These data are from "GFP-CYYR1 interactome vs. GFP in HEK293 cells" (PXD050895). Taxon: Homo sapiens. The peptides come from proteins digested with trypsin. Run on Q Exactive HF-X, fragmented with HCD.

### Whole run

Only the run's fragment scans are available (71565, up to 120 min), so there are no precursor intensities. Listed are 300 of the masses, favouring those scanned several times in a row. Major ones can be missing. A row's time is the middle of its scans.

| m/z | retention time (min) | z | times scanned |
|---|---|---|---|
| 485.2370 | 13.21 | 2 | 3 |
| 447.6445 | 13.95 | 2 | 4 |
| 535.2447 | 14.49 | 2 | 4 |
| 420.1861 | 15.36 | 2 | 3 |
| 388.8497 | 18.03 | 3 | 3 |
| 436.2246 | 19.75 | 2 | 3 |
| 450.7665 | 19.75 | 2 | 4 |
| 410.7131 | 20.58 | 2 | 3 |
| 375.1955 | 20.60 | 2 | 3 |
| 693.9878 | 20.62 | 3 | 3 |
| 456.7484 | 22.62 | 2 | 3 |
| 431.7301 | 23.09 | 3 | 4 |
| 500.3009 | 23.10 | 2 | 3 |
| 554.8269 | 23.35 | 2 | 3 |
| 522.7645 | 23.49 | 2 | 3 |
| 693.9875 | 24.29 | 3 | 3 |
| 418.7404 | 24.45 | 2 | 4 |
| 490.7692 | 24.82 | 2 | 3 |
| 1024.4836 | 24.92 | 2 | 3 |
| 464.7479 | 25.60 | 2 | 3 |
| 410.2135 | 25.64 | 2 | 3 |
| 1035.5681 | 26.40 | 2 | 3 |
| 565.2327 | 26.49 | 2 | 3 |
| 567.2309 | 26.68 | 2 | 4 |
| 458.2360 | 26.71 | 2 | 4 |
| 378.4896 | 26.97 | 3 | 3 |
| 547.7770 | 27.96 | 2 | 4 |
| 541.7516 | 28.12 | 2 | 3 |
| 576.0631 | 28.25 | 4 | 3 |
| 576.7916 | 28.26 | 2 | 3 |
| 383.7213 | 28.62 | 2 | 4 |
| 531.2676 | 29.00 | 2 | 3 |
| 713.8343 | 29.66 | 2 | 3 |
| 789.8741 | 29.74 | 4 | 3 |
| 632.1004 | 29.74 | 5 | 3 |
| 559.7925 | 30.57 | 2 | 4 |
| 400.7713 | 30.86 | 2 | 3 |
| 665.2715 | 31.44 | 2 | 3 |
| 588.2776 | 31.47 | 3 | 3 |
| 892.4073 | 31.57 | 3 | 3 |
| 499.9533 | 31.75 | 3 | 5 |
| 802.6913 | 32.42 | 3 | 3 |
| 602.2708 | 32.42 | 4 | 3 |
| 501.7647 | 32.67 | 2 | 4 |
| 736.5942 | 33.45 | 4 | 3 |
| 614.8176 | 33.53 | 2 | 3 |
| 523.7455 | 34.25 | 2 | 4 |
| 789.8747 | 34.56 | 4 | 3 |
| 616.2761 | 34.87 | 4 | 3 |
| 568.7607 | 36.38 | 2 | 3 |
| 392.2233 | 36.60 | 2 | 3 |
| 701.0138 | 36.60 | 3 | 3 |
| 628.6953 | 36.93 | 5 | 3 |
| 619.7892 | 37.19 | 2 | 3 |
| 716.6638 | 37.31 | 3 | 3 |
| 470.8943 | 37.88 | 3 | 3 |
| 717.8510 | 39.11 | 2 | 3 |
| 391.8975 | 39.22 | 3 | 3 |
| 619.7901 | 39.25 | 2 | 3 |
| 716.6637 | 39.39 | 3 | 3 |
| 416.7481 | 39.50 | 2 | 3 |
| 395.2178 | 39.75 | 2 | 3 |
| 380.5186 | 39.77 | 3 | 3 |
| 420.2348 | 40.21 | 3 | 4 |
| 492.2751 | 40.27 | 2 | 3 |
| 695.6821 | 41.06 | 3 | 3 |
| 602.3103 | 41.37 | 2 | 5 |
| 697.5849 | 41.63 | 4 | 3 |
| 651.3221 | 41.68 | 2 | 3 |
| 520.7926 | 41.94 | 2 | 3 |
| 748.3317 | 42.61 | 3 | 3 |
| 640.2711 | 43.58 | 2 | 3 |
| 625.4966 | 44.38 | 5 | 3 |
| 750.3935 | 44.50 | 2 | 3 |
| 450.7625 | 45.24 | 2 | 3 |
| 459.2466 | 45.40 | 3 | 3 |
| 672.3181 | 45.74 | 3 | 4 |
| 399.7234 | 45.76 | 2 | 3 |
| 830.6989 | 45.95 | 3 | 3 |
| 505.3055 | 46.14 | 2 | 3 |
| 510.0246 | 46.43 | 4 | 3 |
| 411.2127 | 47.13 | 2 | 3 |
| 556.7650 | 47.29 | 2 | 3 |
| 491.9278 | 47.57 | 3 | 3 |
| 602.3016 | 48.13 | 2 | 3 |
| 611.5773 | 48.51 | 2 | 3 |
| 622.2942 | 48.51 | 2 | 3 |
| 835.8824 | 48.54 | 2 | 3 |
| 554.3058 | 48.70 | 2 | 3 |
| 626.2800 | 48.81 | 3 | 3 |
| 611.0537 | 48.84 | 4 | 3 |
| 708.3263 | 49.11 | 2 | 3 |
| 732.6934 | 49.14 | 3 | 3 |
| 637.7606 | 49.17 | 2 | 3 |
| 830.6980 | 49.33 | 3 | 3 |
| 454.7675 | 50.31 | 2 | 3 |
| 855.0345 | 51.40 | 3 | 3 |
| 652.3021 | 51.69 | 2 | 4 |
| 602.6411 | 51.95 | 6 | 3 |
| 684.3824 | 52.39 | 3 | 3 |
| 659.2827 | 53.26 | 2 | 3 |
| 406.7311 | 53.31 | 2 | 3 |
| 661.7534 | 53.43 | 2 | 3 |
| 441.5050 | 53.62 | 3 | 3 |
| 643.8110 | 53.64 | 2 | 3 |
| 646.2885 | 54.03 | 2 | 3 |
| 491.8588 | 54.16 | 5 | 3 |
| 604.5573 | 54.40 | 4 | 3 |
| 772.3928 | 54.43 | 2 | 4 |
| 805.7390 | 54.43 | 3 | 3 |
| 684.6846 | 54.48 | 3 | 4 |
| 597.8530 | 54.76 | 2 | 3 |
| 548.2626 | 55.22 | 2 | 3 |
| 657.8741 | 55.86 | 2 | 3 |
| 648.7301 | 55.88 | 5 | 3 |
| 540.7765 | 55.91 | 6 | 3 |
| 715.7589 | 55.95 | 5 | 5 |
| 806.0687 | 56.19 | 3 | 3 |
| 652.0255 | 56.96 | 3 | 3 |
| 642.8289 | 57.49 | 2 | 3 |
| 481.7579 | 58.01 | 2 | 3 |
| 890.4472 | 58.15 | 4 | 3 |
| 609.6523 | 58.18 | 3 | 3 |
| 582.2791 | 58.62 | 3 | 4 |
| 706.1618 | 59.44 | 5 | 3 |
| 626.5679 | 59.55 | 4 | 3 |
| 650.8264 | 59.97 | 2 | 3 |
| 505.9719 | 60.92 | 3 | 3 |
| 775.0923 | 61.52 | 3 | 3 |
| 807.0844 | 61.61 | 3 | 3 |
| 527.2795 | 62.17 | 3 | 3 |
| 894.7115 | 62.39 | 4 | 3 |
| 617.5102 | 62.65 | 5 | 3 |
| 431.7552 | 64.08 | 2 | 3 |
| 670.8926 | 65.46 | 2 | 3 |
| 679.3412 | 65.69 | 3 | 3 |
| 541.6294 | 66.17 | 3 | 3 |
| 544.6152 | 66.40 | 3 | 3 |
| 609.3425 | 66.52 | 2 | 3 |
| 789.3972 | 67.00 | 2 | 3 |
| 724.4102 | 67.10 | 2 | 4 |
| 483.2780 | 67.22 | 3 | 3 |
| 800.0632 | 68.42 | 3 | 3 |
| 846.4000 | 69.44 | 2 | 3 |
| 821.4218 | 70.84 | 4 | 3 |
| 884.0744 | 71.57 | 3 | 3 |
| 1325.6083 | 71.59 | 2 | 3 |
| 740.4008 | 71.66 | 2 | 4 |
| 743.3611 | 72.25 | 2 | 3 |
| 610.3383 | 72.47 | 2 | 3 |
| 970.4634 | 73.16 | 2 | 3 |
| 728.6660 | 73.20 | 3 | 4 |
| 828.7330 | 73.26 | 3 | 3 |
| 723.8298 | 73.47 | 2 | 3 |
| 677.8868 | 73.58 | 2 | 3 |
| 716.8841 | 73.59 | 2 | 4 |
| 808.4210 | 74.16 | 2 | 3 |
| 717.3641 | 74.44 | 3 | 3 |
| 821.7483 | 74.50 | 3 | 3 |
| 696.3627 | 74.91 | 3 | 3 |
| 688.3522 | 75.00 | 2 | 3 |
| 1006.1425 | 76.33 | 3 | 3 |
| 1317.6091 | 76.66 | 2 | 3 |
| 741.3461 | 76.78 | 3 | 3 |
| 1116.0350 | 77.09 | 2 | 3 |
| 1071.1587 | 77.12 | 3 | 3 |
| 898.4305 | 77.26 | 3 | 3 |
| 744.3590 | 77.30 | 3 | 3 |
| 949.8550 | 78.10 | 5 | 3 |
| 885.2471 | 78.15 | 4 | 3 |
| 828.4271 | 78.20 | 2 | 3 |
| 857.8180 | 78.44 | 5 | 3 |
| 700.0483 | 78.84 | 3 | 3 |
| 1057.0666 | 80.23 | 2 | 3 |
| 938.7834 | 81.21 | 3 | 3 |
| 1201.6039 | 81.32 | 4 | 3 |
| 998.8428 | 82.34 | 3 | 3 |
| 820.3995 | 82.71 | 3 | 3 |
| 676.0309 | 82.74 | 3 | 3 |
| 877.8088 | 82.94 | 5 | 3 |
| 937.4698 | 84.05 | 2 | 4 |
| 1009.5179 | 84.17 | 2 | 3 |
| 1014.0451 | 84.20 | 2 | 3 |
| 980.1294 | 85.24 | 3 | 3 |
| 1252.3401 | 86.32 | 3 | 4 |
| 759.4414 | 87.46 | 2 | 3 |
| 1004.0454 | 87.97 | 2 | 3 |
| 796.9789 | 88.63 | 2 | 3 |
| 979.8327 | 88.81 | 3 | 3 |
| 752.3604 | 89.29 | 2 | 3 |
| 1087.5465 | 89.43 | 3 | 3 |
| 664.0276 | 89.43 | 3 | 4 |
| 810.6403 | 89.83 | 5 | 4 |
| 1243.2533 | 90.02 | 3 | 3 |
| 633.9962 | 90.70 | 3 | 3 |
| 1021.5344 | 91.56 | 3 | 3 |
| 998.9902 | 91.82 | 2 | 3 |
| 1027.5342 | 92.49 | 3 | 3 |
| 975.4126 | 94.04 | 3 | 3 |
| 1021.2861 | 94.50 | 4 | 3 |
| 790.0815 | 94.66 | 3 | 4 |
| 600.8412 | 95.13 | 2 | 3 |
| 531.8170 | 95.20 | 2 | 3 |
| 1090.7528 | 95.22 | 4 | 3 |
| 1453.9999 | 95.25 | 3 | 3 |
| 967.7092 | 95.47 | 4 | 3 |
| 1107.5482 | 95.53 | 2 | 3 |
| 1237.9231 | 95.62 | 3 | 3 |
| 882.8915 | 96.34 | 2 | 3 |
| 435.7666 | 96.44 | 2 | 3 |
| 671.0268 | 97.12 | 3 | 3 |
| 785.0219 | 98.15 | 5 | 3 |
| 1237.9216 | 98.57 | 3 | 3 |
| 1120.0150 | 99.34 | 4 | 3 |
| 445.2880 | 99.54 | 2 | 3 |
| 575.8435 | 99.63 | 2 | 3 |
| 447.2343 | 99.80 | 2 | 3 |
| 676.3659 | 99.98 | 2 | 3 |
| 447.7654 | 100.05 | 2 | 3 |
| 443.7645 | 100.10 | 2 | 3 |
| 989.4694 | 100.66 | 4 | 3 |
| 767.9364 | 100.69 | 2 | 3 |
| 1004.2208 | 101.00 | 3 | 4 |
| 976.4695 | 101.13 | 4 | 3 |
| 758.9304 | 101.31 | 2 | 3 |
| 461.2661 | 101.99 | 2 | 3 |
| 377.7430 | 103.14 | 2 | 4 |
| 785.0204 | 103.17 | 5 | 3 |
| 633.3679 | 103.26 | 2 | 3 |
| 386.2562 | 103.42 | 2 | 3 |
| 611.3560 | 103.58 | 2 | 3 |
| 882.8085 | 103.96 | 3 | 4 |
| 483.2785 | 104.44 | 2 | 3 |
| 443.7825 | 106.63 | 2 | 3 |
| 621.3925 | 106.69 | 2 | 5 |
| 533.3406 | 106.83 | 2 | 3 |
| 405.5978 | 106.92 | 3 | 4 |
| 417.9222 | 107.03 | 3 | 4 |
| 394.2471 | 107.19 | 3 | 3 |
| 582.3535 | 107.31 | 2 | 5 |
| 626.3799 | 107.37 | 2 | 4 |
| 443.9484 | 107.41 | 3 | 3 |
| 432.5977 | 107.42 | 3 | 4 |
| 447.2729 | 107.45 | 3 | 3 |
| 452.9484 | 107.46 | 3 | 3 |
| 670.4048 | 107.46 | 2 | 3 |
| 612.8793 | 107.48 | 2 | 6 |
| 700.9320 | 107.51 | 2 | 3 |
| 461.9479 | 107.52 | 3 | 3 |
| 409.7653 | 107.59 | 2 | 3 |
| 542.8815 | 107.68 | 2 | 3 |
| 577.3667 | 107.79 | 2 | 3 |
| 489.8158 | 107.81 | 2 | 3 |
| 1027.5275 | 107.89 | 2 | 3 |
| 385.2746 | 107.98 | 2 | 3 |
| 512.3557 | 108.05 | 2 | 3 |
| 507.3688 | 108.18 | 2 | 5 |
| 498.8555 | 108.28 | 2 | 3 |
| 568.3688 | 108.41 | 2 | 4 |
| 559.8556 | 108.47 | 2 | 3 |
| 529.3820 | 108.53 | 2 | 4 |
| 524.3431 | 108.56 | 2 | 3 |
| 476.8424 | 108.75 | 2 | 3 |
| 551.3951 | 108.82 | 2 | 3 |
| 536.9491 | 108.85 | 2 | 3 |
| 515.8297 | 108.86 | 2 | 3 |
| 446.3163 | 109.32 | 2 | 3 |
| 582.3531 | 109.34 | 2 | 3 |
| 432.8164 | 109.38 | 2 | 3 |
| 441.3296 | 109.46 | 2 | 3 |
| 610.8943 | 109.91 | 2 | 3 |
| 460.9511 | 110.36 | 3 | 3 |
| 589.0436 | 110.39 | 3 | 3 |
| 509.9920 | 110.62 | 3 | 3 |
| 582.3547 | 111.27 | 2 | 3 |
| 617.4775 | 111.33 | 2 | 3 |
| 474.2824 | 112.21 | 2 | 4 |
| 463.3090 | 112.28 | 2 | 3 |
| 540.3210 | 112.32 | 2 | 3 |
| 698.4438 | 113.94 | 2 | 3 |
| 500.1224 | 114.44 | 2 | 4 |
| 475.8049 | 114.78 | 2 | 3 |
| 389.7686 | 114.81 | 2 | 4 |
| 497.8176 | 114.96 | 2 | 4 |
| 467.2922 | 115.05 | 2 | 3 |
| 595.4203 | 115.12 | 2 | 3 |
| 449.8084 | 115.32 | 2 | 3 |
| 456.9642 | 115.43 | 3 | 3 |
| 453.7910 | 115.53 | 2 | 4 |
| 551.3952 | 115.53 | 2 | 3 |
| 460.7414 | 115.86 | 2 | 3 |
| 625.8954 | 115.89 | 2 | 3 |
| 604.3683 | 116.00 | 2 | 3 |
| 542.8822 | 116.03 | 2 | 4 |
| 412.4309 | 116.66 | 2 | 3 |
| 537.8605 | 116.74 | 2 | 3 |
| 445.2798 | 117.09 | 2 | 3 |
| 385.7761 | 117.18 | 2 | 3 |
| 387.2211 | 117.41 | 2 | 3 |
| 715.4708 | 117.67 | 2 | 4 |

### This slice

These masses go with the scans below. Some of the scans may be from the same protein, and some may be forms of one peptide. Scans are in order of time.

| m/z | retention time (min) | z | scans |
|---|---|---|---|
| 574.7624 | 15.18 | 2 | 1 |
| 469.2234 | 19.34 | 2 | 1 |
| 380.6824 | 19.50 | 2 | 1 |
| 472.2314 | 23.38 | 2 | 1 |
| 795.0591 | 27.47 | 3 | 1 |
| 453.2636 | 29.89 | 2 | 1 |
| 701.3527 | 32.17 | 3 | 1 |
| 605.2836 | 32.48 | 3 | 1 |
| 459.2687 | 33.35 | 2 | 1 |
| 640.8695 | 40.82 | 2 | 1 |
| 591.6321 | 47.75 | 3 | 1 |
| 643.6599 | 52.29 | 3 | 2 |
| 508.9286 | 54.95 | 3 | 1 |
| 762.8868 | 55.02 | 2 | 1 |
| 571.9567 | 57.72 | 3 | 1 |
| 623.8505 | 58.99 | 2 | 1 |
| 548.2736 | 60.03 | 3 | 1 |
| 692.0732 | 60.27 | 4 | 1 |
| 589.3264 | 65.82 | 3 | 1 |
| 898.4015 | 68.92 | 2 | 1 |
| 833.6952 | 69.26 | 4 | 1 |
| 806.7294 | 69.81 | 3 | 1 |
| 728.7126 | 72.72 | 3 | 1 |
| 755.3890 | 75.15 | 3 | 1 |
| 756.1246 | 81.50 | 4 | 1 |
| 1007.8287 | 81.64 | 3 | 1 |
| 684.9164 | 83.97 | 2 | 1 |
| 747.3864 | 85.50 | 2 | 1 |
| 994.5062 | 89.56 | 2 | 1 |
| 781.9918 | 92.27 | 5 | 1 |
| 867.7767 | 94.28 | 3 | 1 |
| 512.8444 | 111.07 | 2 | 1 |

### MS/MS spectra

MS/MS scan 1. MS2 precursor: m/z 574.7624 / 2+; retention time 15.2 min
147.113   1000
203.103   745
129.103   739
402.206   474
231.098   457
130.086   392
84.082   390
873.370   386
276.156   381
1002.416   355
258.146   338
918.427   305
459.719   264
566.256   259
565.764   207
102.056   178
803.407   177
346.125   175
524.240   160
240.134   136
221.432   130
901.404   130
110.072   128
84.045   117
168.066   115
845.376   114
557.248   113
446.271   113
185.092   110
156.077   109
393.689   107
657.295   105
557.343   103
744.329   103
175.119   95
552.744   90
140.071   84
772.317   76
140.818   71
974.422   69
Proposed peptide: TEDQRNEEK (confidence 99%)
Protein: Guanine nucleotide-binding protein G(s) subunit alpha isoforms short (GNAS, P63092)
Fragment matches: 147.11 (y1) | 203.10 (a2) | 129.10 (y1-H2O) | 402.21 (y6++) | 231.10 (b2) | 130.09 (y1-NH3) | 84.08 (Imm-K-NH3) | 873.37 (b7) | 276.16 (y2) | 1002.42 (b8) | 258.15 (y2-H2O) | 918.43 (y7) | 459.72 (y7++) | 566.26 (prec-NH3++) | 565.76 (prec-H2O++) | 102.06 (Imm-E) | 803.41 (y6) | 346.13 (b3) | 524.24 (y8++) | 901.40 (y7-NH3) | 84.05 (Imm-E-H2O) | 845.38 (a7) | 393.69 (y6-NH3++) | 744.33 (b6) | 974.42 (a8)

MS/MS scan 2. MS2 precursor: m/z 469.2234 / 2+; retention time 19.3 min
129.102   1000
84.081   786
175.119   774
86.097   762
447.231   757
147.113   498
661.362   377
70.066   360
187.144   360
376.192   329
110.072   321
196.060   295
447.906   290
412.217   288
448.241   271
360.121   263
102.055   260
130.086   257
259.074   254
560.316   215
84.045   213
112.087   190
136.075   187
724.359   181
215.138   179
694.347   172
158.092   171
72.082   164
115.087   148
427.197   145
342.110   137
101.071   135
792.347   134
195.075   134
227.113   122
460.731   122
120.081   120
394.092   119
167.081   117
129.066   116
Proposed peptide: EM(ox)TLASNR (confidence 99%)
Protein: Vacuolar protein sorting-associated protein 37B (VPS37B, Q9H9H4)
Fragment matches: 175.12 (y1) | 86.10 (Imm-L/I) | 447.23 (y4) | 661.36 (y6) | 376.19 (y3) | 360.12 (b3-H2O) | 102.06 (a1) | 259.07 (b2-H2O) | 560.32 (y5) | 84.05 (Imm-E-H2O) | 112.09 (Imm-R-NH3) | 158.09 (y1-NH3)

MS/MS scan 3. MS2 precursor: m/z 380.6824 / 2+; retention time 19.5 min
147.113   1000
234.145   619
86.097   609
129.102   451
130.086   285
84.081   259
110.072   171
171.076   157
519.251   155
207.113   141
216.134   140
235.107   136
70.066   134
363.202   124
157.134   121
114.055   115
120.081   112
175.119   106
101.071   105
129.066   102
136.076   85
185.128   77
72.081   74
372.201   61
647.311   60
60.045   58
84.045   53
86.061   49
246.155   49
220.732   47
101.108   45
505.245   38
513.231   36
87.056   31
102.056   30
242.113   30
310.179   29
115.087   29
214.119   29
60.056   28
Proposed peptide: (ac)-AGAGSEAR (confidence 90%)
Protein: Vacuolar protein sorting-associated protein 37B (VPS37B, Q9H9H4)
Fragment matches: 171.08 (b2) | 519.25 (y5) | 114.06 (b1) | 175.12 (y1) | 647.31 (y7) | 60.05 (Imm-S) | 84.05 (Imm-E-H2O) | 86.06 (a1) | 246.16 (y2) | 102.06 (Imm-E) | 242.11 (b3) | 214.12 (a3)

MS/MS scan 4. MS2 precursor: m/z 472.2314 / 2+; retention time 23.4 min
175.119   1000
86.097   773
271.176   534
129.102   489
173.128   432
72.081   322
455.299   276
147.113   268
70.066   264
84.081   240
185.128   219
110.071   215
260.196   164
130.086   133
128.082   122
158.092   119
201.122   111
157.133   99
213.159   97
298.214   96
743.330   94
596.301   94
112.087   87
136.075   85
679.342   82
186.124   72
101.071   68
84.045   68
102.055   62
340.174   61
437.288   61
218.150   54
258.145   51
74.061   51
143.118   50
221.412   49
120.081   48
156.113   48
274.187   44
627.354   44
Proposed peptide: SLM(ox)YSAQK (confidence 90%)
Protein: 1-phosphatidylinositol 4,5-bisphosphate phosphodiesterase gamma-1 (PLCG1, P19174)
Fragment matches: 86.10 (Imm-L/I) | 129.10 (y1-H2O) | 173.13 (a2) | 147.11 (y1) | 84.08 (Imm-K-NH3) | 130.09 (y1-NH3) | 201.12 (b2) | 743.33 (y6) | 596.30 (y5) | 136.08 (Imm-Y) | 679.34 (y6-CH4SO) | 101.07 (Imm-Q) | 84.05 (Imm-Q-NH3) | 258.15 (y2-NH3)

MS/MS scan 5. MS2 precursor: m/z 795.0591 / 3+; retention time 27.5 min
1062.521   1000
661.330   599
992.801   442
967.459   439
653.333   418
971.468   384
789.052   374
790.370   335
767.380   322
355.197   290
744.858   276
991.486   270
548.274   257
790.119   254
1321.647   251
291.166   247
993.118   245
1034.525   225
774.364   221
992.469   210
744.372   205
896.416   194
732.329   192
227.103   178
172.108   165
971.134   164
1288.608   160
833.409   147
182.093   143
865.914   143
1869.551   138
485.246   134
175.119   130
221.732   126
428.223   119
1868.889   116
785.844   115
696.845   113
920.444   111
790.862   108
Proposed peptide: LYDRDVASAAPEKAENPAGHGSK (confidence 99%)
Protein: Polymerase delta-interacting protein 2 (POLDIP2, Q9Y2S7)
Fragment matches: 1062.52 (b10) | 661.33 (y13++) | 967.46 (y10) | 653.33 (y7) | 789.05 (prec-H2O+++) | 767.38 (y8) | 355.20 (int(PEK)) | 991.49 (b9) | 548.27 (b4) | 1321.65 (y13) | 291.17 (y3) | 1034.53 (a10) | 744.37 (b14++) | 896.42 (y9) | 227.10 (int(PE)) | 1288.61 (b12) | 833.41 (b7) | 865.91 (b16++) | 485.25 (y5) | 428.22 (y4) | 696.85 (y14++) | 920.44 (b8)

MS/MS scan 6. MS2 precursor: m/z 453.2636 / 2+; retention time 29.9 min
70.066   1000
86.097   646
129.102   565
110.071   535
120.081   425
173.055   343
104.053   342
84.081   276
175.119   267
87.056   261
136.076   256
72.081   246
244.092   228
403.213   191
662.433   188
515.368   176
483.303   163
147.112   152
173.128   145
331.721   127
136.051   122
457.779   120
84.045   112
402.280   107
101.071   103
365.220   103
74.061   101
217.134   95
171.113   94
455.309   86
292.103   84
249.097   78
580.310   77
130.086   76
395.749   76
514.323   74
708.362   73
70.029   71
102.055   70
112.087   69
Proposed peptide: DGAFLVRK (confidence 99%)
Protein: 1-phosphatidylinositol 4,5-bisphosphate phosphodiesterase gamma-1 (PLCG1, P19174)
Fragment matches: 86.10 (Imm-L/I) | 129.10 (y1-H2O) | 120.08 (Imm-F) | 173.06 (b2) | 84.08 (Imm-K-NH3) | 72.08 (Imm-V) | 244.09 (b3) | 662.43 (y5) | 515.37 (y4) | 147.11 (y1) | 331.72 (y5++) | 402.28 (y3) | 130.09 (y1-NH3) | 395.75 (y7++) | 112.09 (Imm-R-NH3)

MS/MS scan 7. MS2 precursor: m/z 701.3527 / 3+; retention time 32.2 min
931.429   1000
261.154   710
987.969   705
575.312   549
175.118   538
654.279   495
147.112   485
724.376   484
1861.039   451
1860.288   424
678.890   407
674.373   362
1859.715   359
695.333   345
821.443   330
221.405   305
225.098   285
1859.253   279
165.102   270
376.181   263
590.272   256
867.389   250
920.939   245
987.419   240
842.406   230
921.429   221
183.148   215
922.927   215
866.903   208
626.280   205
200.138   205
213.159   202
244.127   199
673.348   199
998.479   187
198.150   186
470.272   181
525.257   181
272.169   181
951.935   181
Proposed peptide: CAKCLHPLANETFVAKDNK (confidence 90%)
Protein: Isoform 1 of Four and a half LIM domains protein 1 (FHL1, Q13642-1) (or a close relative)
Fragment matches: 261.15 (y2) | 575.31 (y5) | 147.11 (y1) | 674.37 (y6) | 821.44 (y7) | 376.18 (y3) | 244.13 (y2-NH3)

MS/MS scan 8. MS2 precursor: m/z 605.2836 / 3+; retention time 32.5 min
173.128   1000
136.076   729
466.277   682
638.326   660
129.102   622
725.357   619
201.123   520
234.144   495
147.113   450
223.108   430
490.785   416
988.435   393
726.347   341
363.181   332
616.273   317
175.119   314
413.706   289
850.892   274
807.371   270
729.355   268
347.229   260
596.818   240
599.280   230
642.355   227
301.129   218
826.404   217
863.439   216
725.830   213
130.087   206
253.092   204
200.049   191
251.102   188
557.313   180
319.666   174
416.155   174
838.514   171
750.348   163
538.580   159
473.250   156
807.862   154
Proposed peptide: SLYHDISGDTSGDYRK (confidence 99%)
Protein: Annexin A11 (ANXA11, P50995)
Fragment matches: 173.13 (a2) | 136.08 (Imm-Y) | 466.28 (y3) | 638.33 (y5) | 129.10 (y1-H2O) | 725.36 (y6) | 201.12 (b2) | 147.11 (y1) | 988.44 (b9) | 363.18 (y6++) | 616.27 (b5) | 413.71 (y7++) | 729.36 (b6) | 599.28 (prec-H2O+++) | 301.13 (int(YH)) | 826.40 (y7) | 725.83 (y13++) | 130.09 (y1-NH3) | 253.09 (int(HD)) | 319.67 (y5++) | 416.16 (int(YHD)) | 538.58 (y14+++)

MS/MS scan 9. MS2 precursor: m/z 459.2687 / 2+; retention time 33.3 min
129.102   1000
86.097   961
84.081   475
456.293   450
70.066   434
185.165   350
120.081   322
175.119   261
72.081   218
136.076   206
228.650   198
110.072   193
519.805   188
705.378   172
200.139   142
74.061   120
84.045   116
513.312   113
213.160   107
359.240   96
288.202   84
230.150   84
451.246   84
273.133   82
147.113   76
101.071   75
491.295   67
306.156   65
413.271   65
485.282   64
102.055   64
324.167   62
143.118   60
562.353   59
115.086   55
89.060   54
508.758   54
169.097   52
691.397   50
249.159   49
Proposed peptide: LVATSLEGK (confidence 90%)
Protein: Dynein axonemal assembly factor 10 (DNAAF10, Q96MX6)
Fragment matches: 129.10 (y1-H2O) | 86.10 (Imm-L/I) | 84.08 (Imm-K-NH3) | 185.17 (a2) | 72.08 (Imm-V) | 705.38 (y7) | 74.06 (Imm-T) | 84.05 (Imm-E-H2O) | 213.16 (b2) | 147.11 (y1) | 102.06 (Imm-E)

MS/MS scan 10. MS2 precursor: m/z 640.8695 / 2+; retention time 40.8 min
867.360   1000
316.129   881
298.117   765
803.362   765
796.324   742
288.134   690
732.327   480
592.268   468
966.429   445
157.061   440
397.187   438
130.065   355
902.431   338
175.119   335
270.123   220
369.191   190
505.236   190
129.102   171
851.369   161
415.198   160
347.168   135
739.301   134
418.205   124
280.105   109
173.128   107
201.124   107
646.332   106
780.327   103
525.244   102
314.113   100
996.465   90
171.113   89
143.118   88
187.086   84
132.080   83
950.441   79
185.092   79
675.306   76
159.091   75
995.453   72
Proposed peptide: GGPVDLTLKQPR (confidence 60%); alternatively another sequence or form (confidence 40%)
Protein: Inhibitor of nuclear factor kappa-B kinase subunit alpha (CHUK, O15111), if the peptide is right
Fragment matches: 175.12 (y1)

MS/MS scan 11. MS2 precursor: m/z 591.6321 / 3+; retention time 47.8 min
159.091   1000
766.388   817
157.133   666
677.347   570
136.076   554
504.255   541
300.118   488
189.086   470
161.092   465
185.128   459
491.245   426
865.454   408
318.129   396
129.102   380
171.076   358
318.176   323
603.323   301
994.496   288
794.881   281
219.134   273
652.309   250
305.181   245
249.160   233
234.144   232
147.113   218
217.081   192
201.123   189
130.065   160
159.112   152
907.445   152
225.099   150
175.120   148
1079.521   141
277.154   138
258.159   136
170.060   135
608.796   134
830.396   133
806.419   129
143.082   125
Proposed peptide: LAWVSHDSTVSVADASK (confidence 99%)
Protein: Actin-related protein 2/3 complex subunit 1A (ARPC1A, Q92747)
Fragment matches: 159.09 (Imm-W) | 157.13 (a2) | 677.35 (y7) | 185.13 (b2) | 491.25 (y5) | 129.10 (y1-H2O) | 794.88 (y15++) | 652.31 (y13++) | 305.18 (y3) | 234.14 (y2) | 147.11 (y1) | 1079.52 (y11) | 608.80 (y12++) | 830.40 (y16++)

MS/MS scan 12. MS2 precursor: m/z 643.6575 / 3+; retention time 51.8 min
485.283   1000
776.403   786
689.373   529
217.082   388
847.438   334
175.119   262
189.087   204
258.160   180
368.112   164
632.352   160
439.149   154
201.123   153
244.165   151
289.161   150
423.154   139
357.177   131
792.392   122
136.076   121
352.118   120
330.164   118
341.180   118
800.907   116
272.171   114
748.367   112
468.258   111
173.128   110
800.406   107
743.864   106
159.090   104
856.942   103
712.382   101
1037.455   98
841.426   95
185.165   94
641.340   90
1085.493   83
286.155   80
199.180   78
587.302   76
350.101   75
Proposed peptide: SELLEVNKQWDQHFR (confidence 90%)
Protein: TNFAIP3-interacting protein 1 (TNIP1, Q15025)
Fragment matches: 217.08 (b2) | 175.12 (y1) | 189.09 (a2) | 330.16 (b3) | 800.91 (y12++ iso1) | 800.41 (y12++) | 743.86 (y11++) | 159.09 (Imm-W) | 856.94 (y13++) | 587.30 (y4)

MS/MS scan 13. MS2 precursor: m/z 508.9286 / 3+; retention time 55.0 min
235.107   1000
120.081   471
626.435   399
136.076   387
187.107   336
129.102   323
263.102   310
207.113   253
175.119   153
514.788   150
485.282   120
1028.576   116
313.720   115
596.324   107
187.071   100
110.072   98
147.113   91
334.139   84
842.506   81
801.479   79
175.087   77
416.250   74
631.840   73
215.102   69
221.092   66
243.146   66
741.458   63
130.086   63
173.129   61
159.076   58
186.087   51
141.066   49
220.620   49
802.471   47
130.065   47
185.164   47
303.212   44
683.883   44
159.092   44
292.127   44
Proposed peptide: DFAYGETDPLIRK (confidence 99%)
Protein: Tubulin--tyrosine ligase-like protein 12 (TTLL12, Q14166)
Fragment matches: 235.11 (a2) | 120.08 (Imm-F) | 626.44 (y5) | 136.08 (Imm-Y) | 129.10 (y1-H2O) | 263.10 (b2) | 514.79 (y9++) | 1028.58 (y9) | 313.72 (y5++) | 596.32 (y10++) | 187.07 (int(GE)) | 147.11 (y1) | 334.14 (b3) | 842.51 (y7) | 631.84 (y11++) | 221.09 (int(YG)) | 741.46 (y6) | 130.09 (y1-NH3) | 159.08 (int(GE-CO)) | 303.21 (y2) | 292.13 (int(AYG))

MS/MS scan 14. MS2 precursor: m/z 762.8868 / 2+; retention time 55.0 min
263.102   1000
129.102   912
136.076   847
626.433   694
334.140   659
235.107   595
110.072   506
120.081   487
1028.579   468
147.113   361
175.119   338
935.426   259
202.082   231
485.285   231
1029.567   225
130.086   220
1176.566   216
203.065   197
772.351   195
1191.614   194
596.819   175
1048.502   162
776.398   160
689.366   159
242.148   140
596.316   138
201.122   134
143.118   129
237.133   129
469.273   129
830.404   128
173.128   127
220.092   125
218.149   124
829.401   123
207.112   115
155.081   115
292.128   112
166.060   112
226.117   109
Same neutral mass as scan 13, at another charge and at about the same time. Recurring here: scan 13's b2, b3, y1, y5, y9 and y10++.
Proposed peptide: DFAYGETDPLIRK (confidence 90%)
Protein: Tubulin--tyrosine ligase-like protein 12 (TTLL12, Q14166)
Fragment matches: 263.10 (b2) | 129.10 (y1-H2O) | 136.08 (Imm-Y) | 626.43 (y5) | 334.14 (b3) | 235.11 (a2) | 120.08 (Imm-F) | 1028.58 (y9) | 147.11 (y1) | 130.09 (y1-NH3) | 596.82 (y10++ iso1) | 596.32 (y10++) | 292.13 (int(AYG))

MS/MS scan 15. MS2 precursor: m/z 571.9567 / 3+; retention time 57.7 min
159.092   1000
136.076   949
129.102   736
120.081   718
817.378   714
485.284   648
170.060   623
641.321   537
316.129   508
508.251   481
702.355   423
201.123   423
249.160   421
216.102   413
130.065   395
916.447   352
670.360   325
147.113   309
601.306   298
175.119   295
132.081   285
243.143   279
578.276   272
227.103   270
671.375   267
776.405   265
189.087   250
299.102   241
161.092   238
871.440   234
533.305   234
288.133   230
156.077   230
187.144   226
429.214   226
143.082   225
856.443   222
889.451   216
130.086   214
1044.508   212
Proposed peptide: WELLQQVDTSTRTH (confidence 99%)
Protein: Keratin, type II cytoskeletal 1 (KRT1, P04264) (or a close relative), a common contaminant
Fragment matches: 159.09 (Imm-W) | 817.38 (y7) | 316.13 (b2) | 702.36 (y6) | 916.45 (y8) | 670.36 (b5) | 601.31 (y5) | 578.28 (y10-NH3++) | 288.13 (a2) | 156.08 (y1) | 429.21 (b3) | 1044.51 (y9)

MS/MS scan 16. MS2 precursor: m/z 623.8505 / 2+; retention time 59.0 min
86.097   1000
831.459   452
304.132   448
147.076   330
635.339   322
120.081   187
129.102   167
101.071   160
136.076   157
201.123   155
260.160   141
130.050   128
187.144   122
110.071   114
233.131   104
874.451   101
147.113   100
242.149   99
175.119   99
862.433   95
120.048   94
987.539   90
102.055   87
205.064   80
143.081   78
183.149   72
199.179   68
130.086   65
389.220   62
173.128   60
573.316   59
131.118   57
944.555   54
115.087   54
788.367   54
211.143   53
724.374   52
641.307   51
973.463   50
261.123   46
Proposed peptide: LPPHQPGFILQ (confidence 99%)
Protein: Vacuolar protein sorting-associated protein 37B (VPS37B, Q9H9H4)
Fragment matches: 86.10 (Imm-L/I) | 147.08 (y1) | 120.08 (Imm-F) | 101.07 (Imm-Q) | 260.16 (y2) | 130.05 (y1-NH3) | 110.07 (Imm-H) | 874.45 (b8) | 242.15 (y2-H2O) | 987.54 (b9) | 183.15 (a2) | 573.32 (b5) | 211.14 (b2)

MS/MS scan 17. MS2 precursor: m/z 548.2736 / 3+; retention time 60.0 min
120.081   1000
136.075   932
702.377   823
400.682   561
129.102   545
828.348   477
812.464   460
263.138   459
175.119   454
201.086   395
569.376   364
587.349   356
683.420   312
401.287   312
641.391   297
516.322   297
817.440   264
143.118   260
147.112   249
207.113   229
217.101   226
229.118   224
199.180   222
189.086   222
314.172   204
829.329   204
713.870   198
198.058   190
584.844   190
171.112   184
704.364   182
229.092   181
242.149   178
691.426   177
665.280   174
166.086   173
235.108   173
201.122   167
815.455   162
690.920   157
Proposed peptide: SEERYYIDADLLR (confidence 99%)
Protein: Nucleoporin p54 (NUP54, Q7Z3B4)
Fragment matches: 136.08 (Imm-Y) | 702.38 (y6) | 828.35 (b6) | 175.12 (y1) | 587.35 (y5) | 401.29 (y3) | 189.09 (a2) | 713.87 (y11++) | 665.28 (b5) | 815.46 (y7)

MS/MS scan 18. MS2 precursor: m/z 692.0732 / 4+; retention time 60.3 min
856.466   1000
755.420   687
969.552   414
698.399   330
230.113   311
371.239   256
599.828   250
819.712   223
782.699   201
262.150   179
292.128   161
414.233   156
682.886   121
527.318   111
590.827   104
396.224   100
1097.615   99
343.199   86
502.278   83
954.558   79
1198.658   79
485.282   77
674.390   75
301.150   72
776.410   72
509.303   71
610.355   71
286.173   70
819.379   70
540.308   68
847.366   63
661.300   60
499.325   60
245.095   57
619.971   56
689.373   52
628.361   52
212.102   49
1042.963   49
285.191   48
Proposed peptide: YQQPFEDFRISQEHLADHFDSR (confidence 90%)
Protein: 1-phosphatidylinositol 4,5-bisphosphate phosphodiesterase gamma-1 (PLCG1, P19174)
Fragment matches: 782.70 (y19+++) | 262.15 (y2) | 292.13 (b2) | 847.37 (y7) | 661.30 (y5) | 619.97 (y15+++) | 1042.96 (y17-NH3++)
Probable second peptide in the scan: LATQLTGPVMPVR (2+), giving 286.17 (b3) | 371.24 (y3) | 414.23 (b4) | 502.28 (y4) | 527.32 (b5) | 628.36 (b6) | 698.40 (y6) | 755.42 (y7) | 856.47 (y8) | 969.55 (y9) | 1097.62 (y10) | 1198.66 (y11)

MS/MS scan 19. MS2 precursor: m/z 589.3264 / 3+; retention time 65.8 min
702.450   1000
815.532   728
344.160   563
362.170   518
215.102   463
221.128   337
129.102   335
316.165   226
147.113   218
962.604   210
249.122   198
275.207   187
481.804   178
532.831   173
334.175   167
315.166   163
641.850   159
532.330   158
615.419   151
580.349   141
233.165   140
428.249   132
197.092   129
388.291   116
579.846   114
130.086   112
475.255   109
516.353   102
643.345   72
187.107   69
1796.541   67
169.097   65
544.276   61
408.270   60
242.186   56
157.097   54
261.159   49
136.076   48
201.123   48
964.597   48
Proposed peptide: GVLDVPACQIAIRPEGK (confidence 60%); alternatively another sequence or form (confidence 40%)
Protein: 1-phosphatidylinositol 4,5-bisphosphate phosphodiesterase gamma-1 (PLCG1, P19174), if the peptide is right
Fragment matches: 129.10 (a2) | 147.11 (y1) | 315.17 (y3-H2O) | 641.85 (y12++) | 130.09 (y1-NH3) | 187.11 (y2-NH3) | 242.19 (a3) | 157.10 (b2)

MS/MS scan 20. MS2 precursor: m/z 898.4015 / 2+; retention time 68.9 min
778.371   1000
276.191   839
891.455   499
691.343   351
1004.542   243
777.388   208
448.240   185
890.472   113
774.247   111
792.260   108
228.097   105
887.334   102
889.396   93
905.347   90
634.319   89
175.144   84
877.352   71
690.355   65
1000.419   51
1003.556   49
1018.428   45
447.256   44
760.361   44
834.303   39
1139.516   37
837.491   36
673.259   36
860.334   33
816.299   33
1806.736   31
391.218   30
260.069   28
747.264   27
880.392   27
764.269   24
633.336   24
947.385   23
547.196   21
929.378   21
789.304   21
Proposed peptide: none found

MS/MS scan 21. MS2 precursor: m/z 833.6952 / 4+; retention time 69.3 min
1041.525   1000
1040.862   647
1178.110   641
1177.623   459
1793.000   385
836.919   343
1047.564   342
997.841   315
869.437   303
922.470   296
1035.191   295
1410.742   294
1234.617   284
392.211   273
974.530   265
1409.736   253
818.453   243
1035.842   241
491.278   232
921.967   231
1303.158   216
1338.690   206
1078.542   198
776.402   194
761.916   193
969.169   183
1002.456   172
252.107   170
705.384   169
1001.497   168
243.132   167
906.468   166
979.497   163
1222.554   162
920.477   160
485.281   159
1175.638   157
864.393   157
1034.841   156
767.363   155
Proposed peptide: GHKEIINAIDGIGGLGIGEGAPEIVTGSRDGTVK at M+1 (confidence 55%); alternatively GHKEIIN(deam)AIDGIGGLGIGEGAPEIVTGSRDGTVK (confidence 5%); alternatively another sequence or form (confidence 40%)
Protein: Dynein axonemal assembly factor 10 (DNAAF10, Q96MX6), if the peptide is right
Fragment matches for the first candidate: 1178.11 (y25++) | 836.92 (y17++) | 922.47 (y19++ iso1) | 921.97 (y19++) | 920.48 (y9)

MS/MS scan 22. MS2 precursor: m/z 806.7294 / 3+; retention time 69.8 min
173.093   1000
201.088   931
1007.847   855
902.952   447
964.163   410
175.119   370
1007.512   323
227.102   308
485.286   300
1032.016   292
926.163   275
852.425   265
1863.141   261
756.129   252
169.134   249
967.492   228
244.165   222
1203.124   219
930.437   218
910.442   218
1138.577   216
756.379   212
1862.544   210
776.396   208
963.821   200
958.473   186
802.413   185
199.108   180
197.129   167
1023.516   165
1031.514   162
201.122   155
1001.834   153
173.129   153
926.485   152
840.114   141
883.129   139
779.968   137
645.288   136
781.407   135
Proposed peptide: QQIQHHSTFESALESLAEFSK at M+1 (confidence 60%); alternatively SYNQASTRSRPQSHSQSRSPR at M+1 (confidence 5%); alternatively another sequence or form (confidence 35%)
Protein: Fanconi anemia group J protein (BRIP1, Q9BX63), if the peptide is right
Fragment matches for the first candidate: 910.44 (y8) | 1023.52 (y9) | 781.41 (y7)

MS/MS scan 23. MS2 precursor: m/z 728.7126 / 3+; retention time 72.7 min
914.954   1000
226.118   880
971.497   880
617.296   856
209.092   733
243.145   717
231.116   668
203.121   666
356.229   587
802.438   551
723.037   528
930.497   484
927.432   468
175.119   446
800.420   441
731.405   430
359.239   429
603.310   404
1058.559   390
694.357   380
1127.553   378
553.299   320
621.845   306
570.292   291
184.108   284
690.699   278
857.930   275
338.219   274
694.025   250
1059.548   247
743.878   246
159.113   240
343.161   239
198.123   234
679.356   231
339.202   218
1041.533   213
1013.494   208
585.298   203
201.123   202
Proposed peptide: NKLNDLEDALQQAKEDLAR (confidence 99%)
Protein: Keratin, type II cytoskeletal 1 (KRT1, P04264) (or a close relative), a common contaminant
Fragment matches: 914.95 (y16++) | 226.12 (b2-NH3) | 971.50 (y17++) | 243.15 (b2) | 356.23 (b3) | 802.44 (y7) | 723.04 (prec-NH3+++) | 930.50 (y8) | 175.12 (y1) | 800.42 (y14++) | 731.41 (y6) | 359.24 (y3) | 603.31 (y5) | 1058.56 (y9) | 621.85 (y11++) | 690.70 (y18+++) | 857.93 (y15++) | 338.22 (b3-H2O) | 743.88 (y13++) | 343.16 (int(LND)) | 679.36 (y12++) | 339.20 (b3-NH3) | 1041.53 (y9-NH3) | 1013.49 (b9) | 585.30 (b5)

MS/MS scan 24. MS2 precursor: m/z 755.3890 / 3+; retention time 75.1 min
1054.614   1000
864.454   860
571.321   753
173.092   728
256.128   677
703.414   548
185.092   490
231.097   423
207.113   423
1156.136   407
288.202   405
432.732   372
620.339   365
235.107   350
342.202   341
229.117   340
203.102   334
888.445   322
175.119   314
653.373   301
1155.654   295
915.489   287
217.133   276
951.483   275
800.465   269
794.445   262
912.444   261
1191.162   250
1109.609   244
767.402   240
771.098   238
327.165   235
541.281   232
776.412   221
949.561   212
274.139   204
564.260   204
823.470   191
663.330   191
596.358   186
Proposed peptide: IDIFPAKENGDLSPFSGTSLR (confidence 90%)
Protein: 1-phosphatidylinositol 4,5-bisphosphate phosphodiesterase gamma-1 (PLCG1, P19174)
Fragment matches: 864.45 (y8) | 288.20 (y2) | 432.73 (y8++) | 620.34 (y6) | 342.20 (b3) | 229.12 (b2) | 888.45 (y17++) | 175.12 (y1) | 951.48 (y9) | 767.40 (y7)
Probable second peptide in the scan: TATESFASDPILYRPVAVALDTKGPEIR (4+), giving 173.09 (b2) | 274.14 (b3) | 571.32 (y5) | 800.47 (y7) | 915.49 (y8)

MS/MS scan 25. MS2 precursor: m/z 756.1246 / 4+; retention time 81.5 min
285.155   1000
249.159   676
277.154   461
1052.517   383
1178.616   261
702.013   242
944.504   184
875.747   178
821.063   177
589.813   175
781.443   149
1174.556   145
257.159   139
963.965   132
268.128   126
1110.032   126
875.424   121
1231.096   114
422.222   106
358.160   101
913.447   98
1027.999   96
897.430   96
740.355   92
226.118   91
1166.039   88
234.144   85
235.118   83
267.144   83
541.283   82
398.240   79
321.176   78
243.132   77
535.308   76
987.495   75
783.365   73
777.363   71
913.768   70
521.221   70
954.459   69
Proposed peptide: NGILYLEDPVNHEWYPHYFVLTSSK (confidence 99%)
Protein: 1-phosphatidylinositol 4,5-bisphosphate phosphodiesterase gamma-1 (PLCG1, P19174)
Fragment matches: 285.16 (b3) | 249.16 (int(LY-CO)) | 277.15 (int(LY)) | 1052.52 (y17++) | 1178.62 (y10) | 702.01 (y17+++) | 944.50 (y8) | 821.06 (y20+++) | 589.81 (y10++) | 781.44 (y7) | 1174.56 (y19++) | 257.16 (a3) | 268.13 (b3-NH3) | 1110.03 (y18++) | 875.42 (y21+++) | 1231.10 (y20++) | 422.22 (y4) | 358.16 (int(LED)) | 897.43 (y14++) | 740.36 (y18+++) | 1166.04 (y19-NH3++) | 234.14 (y2) | 235.12 (int(PH)) | 267.14 (b3-H2O) | 541.28 (y9++) | 398.24 (b4) | 321.18 (y3) | 243.13 (int(LE)) | 535.31 (y5) | 783.37 (y19+++) | 521.22 (int(YLED)) | 954.46 (y15++)

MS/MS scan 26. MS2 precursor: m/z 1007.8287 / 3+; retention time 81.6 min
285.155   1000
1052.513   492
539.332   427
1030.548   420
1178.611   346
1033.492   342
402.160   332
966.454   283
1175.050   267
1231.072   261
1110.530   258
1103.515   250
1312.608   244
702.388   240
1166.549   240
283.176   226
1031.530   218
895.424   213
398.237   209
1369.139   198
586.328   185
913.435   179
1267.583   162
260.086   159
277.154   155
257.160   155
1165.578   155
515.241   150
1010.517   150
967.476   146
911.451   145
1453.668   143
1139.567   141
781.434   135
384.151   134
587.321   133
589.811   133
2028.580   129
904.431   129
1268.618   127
The same neutral mass as scan 25, at another charge and at about the same time. The peaks in common include scan 25's b3, b4, y7, y10, y10++, y17++ and y20++.
Proposed peptide: NGILYLEDPVNHEWYPHYFVLTSSK (confidence 90%)
Protein: 1-phosphatidylinositol 4,5-bisphosphate phosphodiesterase gamma-1 (PLCG1, P19174)
Fragment matches: 285.16 (b3) | 1052.51 (y17++) | 1178.61 (y10) | 1231.07 (y20++) | 1312.61 (y21++) | 398.24 (b4) | 1369.14 (y22++) | 913.44 (b15-H2O++) | 257.16 (a3) | 781.43 (y7) | 589.81 (y10++)

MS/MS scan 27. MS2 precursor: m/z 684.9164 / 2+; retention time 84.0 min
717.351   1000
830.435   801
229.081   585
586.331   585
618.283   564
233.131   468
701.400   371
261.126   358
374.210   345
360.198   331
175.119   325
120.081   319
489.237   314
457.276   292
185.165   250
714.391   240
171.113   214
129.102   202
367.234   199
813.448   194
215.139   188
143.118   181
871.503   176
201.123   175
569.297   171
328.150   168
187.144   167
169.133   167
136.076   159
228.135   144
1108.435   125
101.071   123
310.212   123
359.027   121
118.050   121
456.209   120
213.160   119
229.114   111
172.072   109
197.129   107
Proposed peptide: AVITIGIPFPNVK (confidence 90%)
Protein: Fanconi anemia group J protein (BRIP1, Q9BX63)
Fragment matches: 701.40 (y6) | 120.08 (Imm-F) | 457.28 (y4) | 171.11 (b2) | 129.10 (y1-H2O) | 367.23 (b4-H2O) | 143.12 (a2) | 871.50 (y8)

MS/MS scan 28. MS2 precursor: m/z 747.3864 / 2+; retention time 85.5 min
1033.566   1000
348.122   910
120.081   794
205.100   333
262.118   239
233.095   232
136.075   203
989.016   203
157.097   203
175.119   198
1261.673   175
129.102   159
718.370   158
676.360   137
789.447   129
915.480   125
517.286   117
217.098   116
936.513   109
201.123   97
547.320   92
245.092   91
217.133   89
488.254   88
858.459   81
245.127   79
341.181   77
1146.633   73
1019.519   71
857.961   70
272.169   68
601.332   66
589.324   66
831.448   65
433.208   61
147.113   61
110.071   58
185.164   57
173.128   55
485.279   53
Proposed peptide: TMDLPFLEASTLR (confidence 99%)
Protein: 1-phosphatidylinositol 4,5-bisphosphate phosphodiesterase gamma-1 (PLCG1, P19174)
Fragment matches: 1033.57 (y9) | 348.12 (b3) | 120.08 (Imm-F) | 205.10 (a2) | 233.10 (b2) | 175.12 (y1) | 1261.67 (y11) | 676.36 (y6) | 789.45 (y7) | 517.29 (y9++) | 936.51 (y8) | 547.32 (y5) | 217.13 (int(PF-CO)) | 245.13 (int(PF))

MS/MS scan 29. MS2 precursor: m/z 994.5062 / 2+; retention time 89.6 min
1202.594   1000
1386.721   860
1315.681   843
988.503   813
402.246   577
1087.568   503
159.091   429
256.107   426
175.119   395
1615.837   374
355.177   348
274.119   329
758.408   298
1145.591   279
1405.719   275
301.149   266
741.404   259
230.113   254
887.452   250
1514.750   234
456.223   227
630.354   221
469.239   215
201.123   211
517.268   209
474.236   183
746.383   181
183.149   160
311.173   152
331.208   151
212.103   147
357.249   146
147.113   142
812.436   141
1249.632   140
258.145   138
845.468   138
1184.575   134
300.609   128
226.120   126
Proposed peptide: WSVTQALDVTEQLDAGVR (confidence 99%)
Protein: PI-PLC X domain-containing protein 1 (PLCXD1, Q9NUJ7)
Fragment matches: 1202.59 (y11) | 1386.72 (y13) | 1315.68 (y12) | 988.50 (y9) | 402.25 (y4) | 1087.57 (y10) | 159.09 (Imm-W) | 256.11 (b2-H2O) | 175.12 (y1) | 1615.84 (y15) | 355.18 (b3-H2O) | 274.12 (b2) | 758.41 (y7) | 301.15 (int(TQA)) | 230.11 (int(TQ)) | 887.45 (y8) | 456.22 (b4-H2O) | 630.35 (y6) | 201.12 (int(VT)) | 517.27 (y5) | 474.24 (b4) | 331.21 (y3) | 212.10 (int(TQ-H2O)) | 1184.58 (y11-H2O)

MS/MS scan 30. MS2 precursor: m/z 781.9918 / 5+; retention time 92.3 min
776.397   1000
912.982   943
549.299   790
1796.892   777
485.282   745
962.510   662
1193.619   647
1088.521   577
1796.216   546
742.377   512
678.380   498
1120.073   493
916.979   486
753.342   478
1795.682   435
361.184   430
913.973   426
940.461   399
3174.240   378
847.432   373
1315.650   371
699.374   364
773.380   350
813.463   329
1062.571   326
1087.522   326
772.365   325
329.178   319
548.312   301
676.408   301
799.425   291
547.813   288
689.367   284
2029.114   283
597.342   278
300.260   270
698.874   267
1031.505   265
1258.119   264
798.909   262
Proposed peptide: VQQEGQTVM(ox)LGNSEFDSLVDLISYYEKHPLYRK at M+3 (confidence 85%); alternatively another sequence or form (confidence 15%)
Protein: 1-phosphatidylinositol 4,5-bisphosphate phosphodiesterase gamma-1 (PLCG1, P19174)
Fragment matches: 912.98 (y14++) | 962.51 (y15++) | 1193.62 (y19++) | 742.38 (y11++) | 1120.07 (y18++) | 753.34 (b7-H2O) | 699.37 (y10++ iso1) | 813.46 (y6) | 1062.57 (y17++) | 329.18 (int(QTV)) | 676.41 (y5) | 698.87 (y10++) | 1258.12 (y20++) | 798.91 (y12++)

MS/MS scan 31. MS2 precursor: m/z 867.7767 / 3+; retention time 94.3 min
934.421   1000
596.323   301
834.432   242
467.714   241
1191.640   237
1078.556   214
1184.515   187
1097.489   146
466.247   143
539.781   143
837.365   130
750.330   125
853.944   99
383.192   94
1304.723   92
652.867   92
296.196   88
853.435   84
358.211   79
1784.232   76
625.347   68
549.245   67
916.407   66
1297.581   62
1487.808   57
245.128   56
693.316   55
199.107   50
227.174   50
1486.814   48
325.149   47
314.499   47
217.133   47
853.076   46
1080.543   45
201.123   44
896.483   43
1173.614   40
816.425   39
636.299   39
Proposed peptide: TPPSPGSPLPFLLLSYPSGGGGSSGSGK (confidence 90%)
Protein: Isoform 2 of Protein RUFY3 (RUFY3, Q7L099-2)
Fragment matches: 934.42 (y12) | 834.43 (b9) | 467.71 (y12++) | 1191.64 (b12) | 1078.56 (b11) | 1184.52 (y14) | 1097.49 (y13) | 837.37 (y11) | 750.33 (y10) | 383.19 (b4) | 1304.72 (b13) | 358.21 (int(LPF)) | 549.25 (y13++) | 916.41 (y12-H2O) | 1487.81 (b15-H2O iso1) | 245.13 (int(PF)) | 693.32 (y9) | 199.11 (b2) | 227.17 (int(LL)) | 1486.81 (b15-H2O) | 217.13 (int(PF-CO)) | 201.12 (int(LS)) | 816.43 (b9-H2O) | 636.30 (y8)

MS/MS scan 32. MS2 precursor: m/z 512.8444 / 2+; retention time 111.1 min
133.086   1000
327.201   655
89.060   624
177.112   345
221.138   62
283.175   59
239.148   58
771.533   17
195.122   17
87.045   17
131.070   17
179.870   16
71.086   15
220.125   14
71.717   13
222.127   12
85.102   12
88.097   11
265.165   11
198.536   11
Proposed peptide: unassigned

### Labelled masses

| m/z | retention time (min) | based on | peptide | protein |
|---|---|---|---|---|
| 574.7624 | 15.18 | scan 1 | TEDQRNEEK | GNAS |
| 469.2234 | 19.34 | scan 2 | EM(ox)TLASNR | VPS37B |
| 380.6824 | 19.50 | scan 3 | (ac)-AGAGSEAR | VPS37B |
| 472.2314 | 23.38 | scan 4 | SLM(ox)YSAQK | PLCG1 |
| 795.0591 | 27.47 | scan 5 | LYDRDVASAAPEKAENPAGHGSK | POLDIP2 |
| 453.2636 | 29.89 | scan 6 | DGAFLVRK | PLCG1 |
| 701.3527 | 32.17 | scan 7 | CAKCLHPLANETFVAKDNK | FHL1 (or a close relative) |
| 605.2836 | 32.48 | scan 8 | SLYHDISGDTSGDYRK | ANXA11 |
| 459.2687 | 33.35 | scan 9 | LVATSLEGK | DNAAF10 |
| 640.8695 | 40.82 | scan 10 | GGPVDLTLKQPR (uncertain) | CHUK, if the peptide is right |
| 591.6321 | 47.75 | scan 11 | LAWVSHDSTVSVADASK | ARPC1A |
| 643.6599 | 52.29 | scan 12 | SELLEVNKQWDQHFR | TNIP1 |
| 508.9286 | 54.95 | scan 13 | DFAYGETDPLIRK | TTLL12 |
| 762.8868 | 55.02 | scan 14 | DFAYGETDPLIRK | TTLL12 |
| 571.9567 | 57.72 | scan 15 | WELLQQVDTSTRTH | KRT1 (or a close relative), a contaminant |
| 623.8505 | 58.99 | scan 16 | LPPHQPGFILQ | VPS37B |
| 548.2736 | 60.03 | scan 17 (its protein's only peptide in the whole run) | SEERYYIDADLLR | NUP54 (rests on one peptide) |
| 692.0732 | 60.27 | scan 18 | YQQPFEDFRISQEHLADHFDSR | PLCG1 |
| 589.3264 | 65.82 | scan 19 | GVLDVPACQIAIRPEGK (uncertain) | PLCG1, if the peptide is right |
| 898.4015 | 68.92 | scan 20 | no label | - |
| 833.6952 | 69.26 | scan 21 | GHKEIINAIDGIGGLGIGEGAPEIVTGSRDGTVK at M+1 (uncertain) | DNAAF10, if the peptide is right |
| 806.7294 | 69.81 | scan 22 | QQIQHHSTFESALESLAEFSK at M+1 (uncertain) | BRIP1, if the peptide is right |
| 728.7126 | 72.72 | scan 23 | NKLNDLEDALQQAKEDLAR | KRT1 (or a close relative), a contaminant |
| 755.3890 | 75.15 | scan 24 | IDIFPAKENGDLSPFSGTSLR | PLCG1 |
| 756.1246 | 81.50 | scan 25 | NGILYLEDPVNHEWYPHYFVLTSSK | PLCG1 |
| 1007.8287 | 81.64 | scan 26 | NGILYLEDPVNHEWYPHYFVLTSSK | PLCG1 |
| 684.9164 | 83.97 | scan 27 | AVITIGIPFPNVK | BRIP1 |
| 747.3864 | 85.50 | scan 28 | TMDLPFLEASTLR | PLCG1 |
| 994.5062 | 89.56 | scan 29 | WSVTQALDVTEQLDAGVR | PLCXD1 |
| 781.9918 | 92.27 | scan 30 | VQQEGQTVM(ox)LGNSEFDSLVDLISYYEKHPLYRK at M+3 | PLCG1 |
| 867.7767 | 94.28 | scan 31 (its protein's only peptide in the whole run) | TPPSPGSPLPFLLLSYPSGGGGSSGSGK | RUFY3 (rests on one peptide) |
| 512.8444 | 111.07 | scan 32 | no label | - |

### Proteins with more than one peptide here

- Scans 2, 3 and 16: 3 peptides of Vacuolar protein sorting-associated protein 37B (VPS37B, Q9H9H4). These scans cover residues 2-9, 46-53 and 275-285 of its 285 residues.
- Scans 4, 6, 18, 24, 25, 26, 28 and 30: 7 peptides of 1-phosphatidylinositol 4,5-bisphosphate phosphodiesterase gamma-1 (PLCG1, P19174). These scans cover residues 219-239, 492-516, 688-695, 717-749, 1209-1229 and 1253-1274 of its 1290 residues. Scan 19 may belong here too.
- Scans 15 and 23: 2 peptides of Keratin, type II cytoskeletal 1 (KRT1, P04264), a common contaminant. These scans cover residues 212-225 and 442-460 of its 644 residues.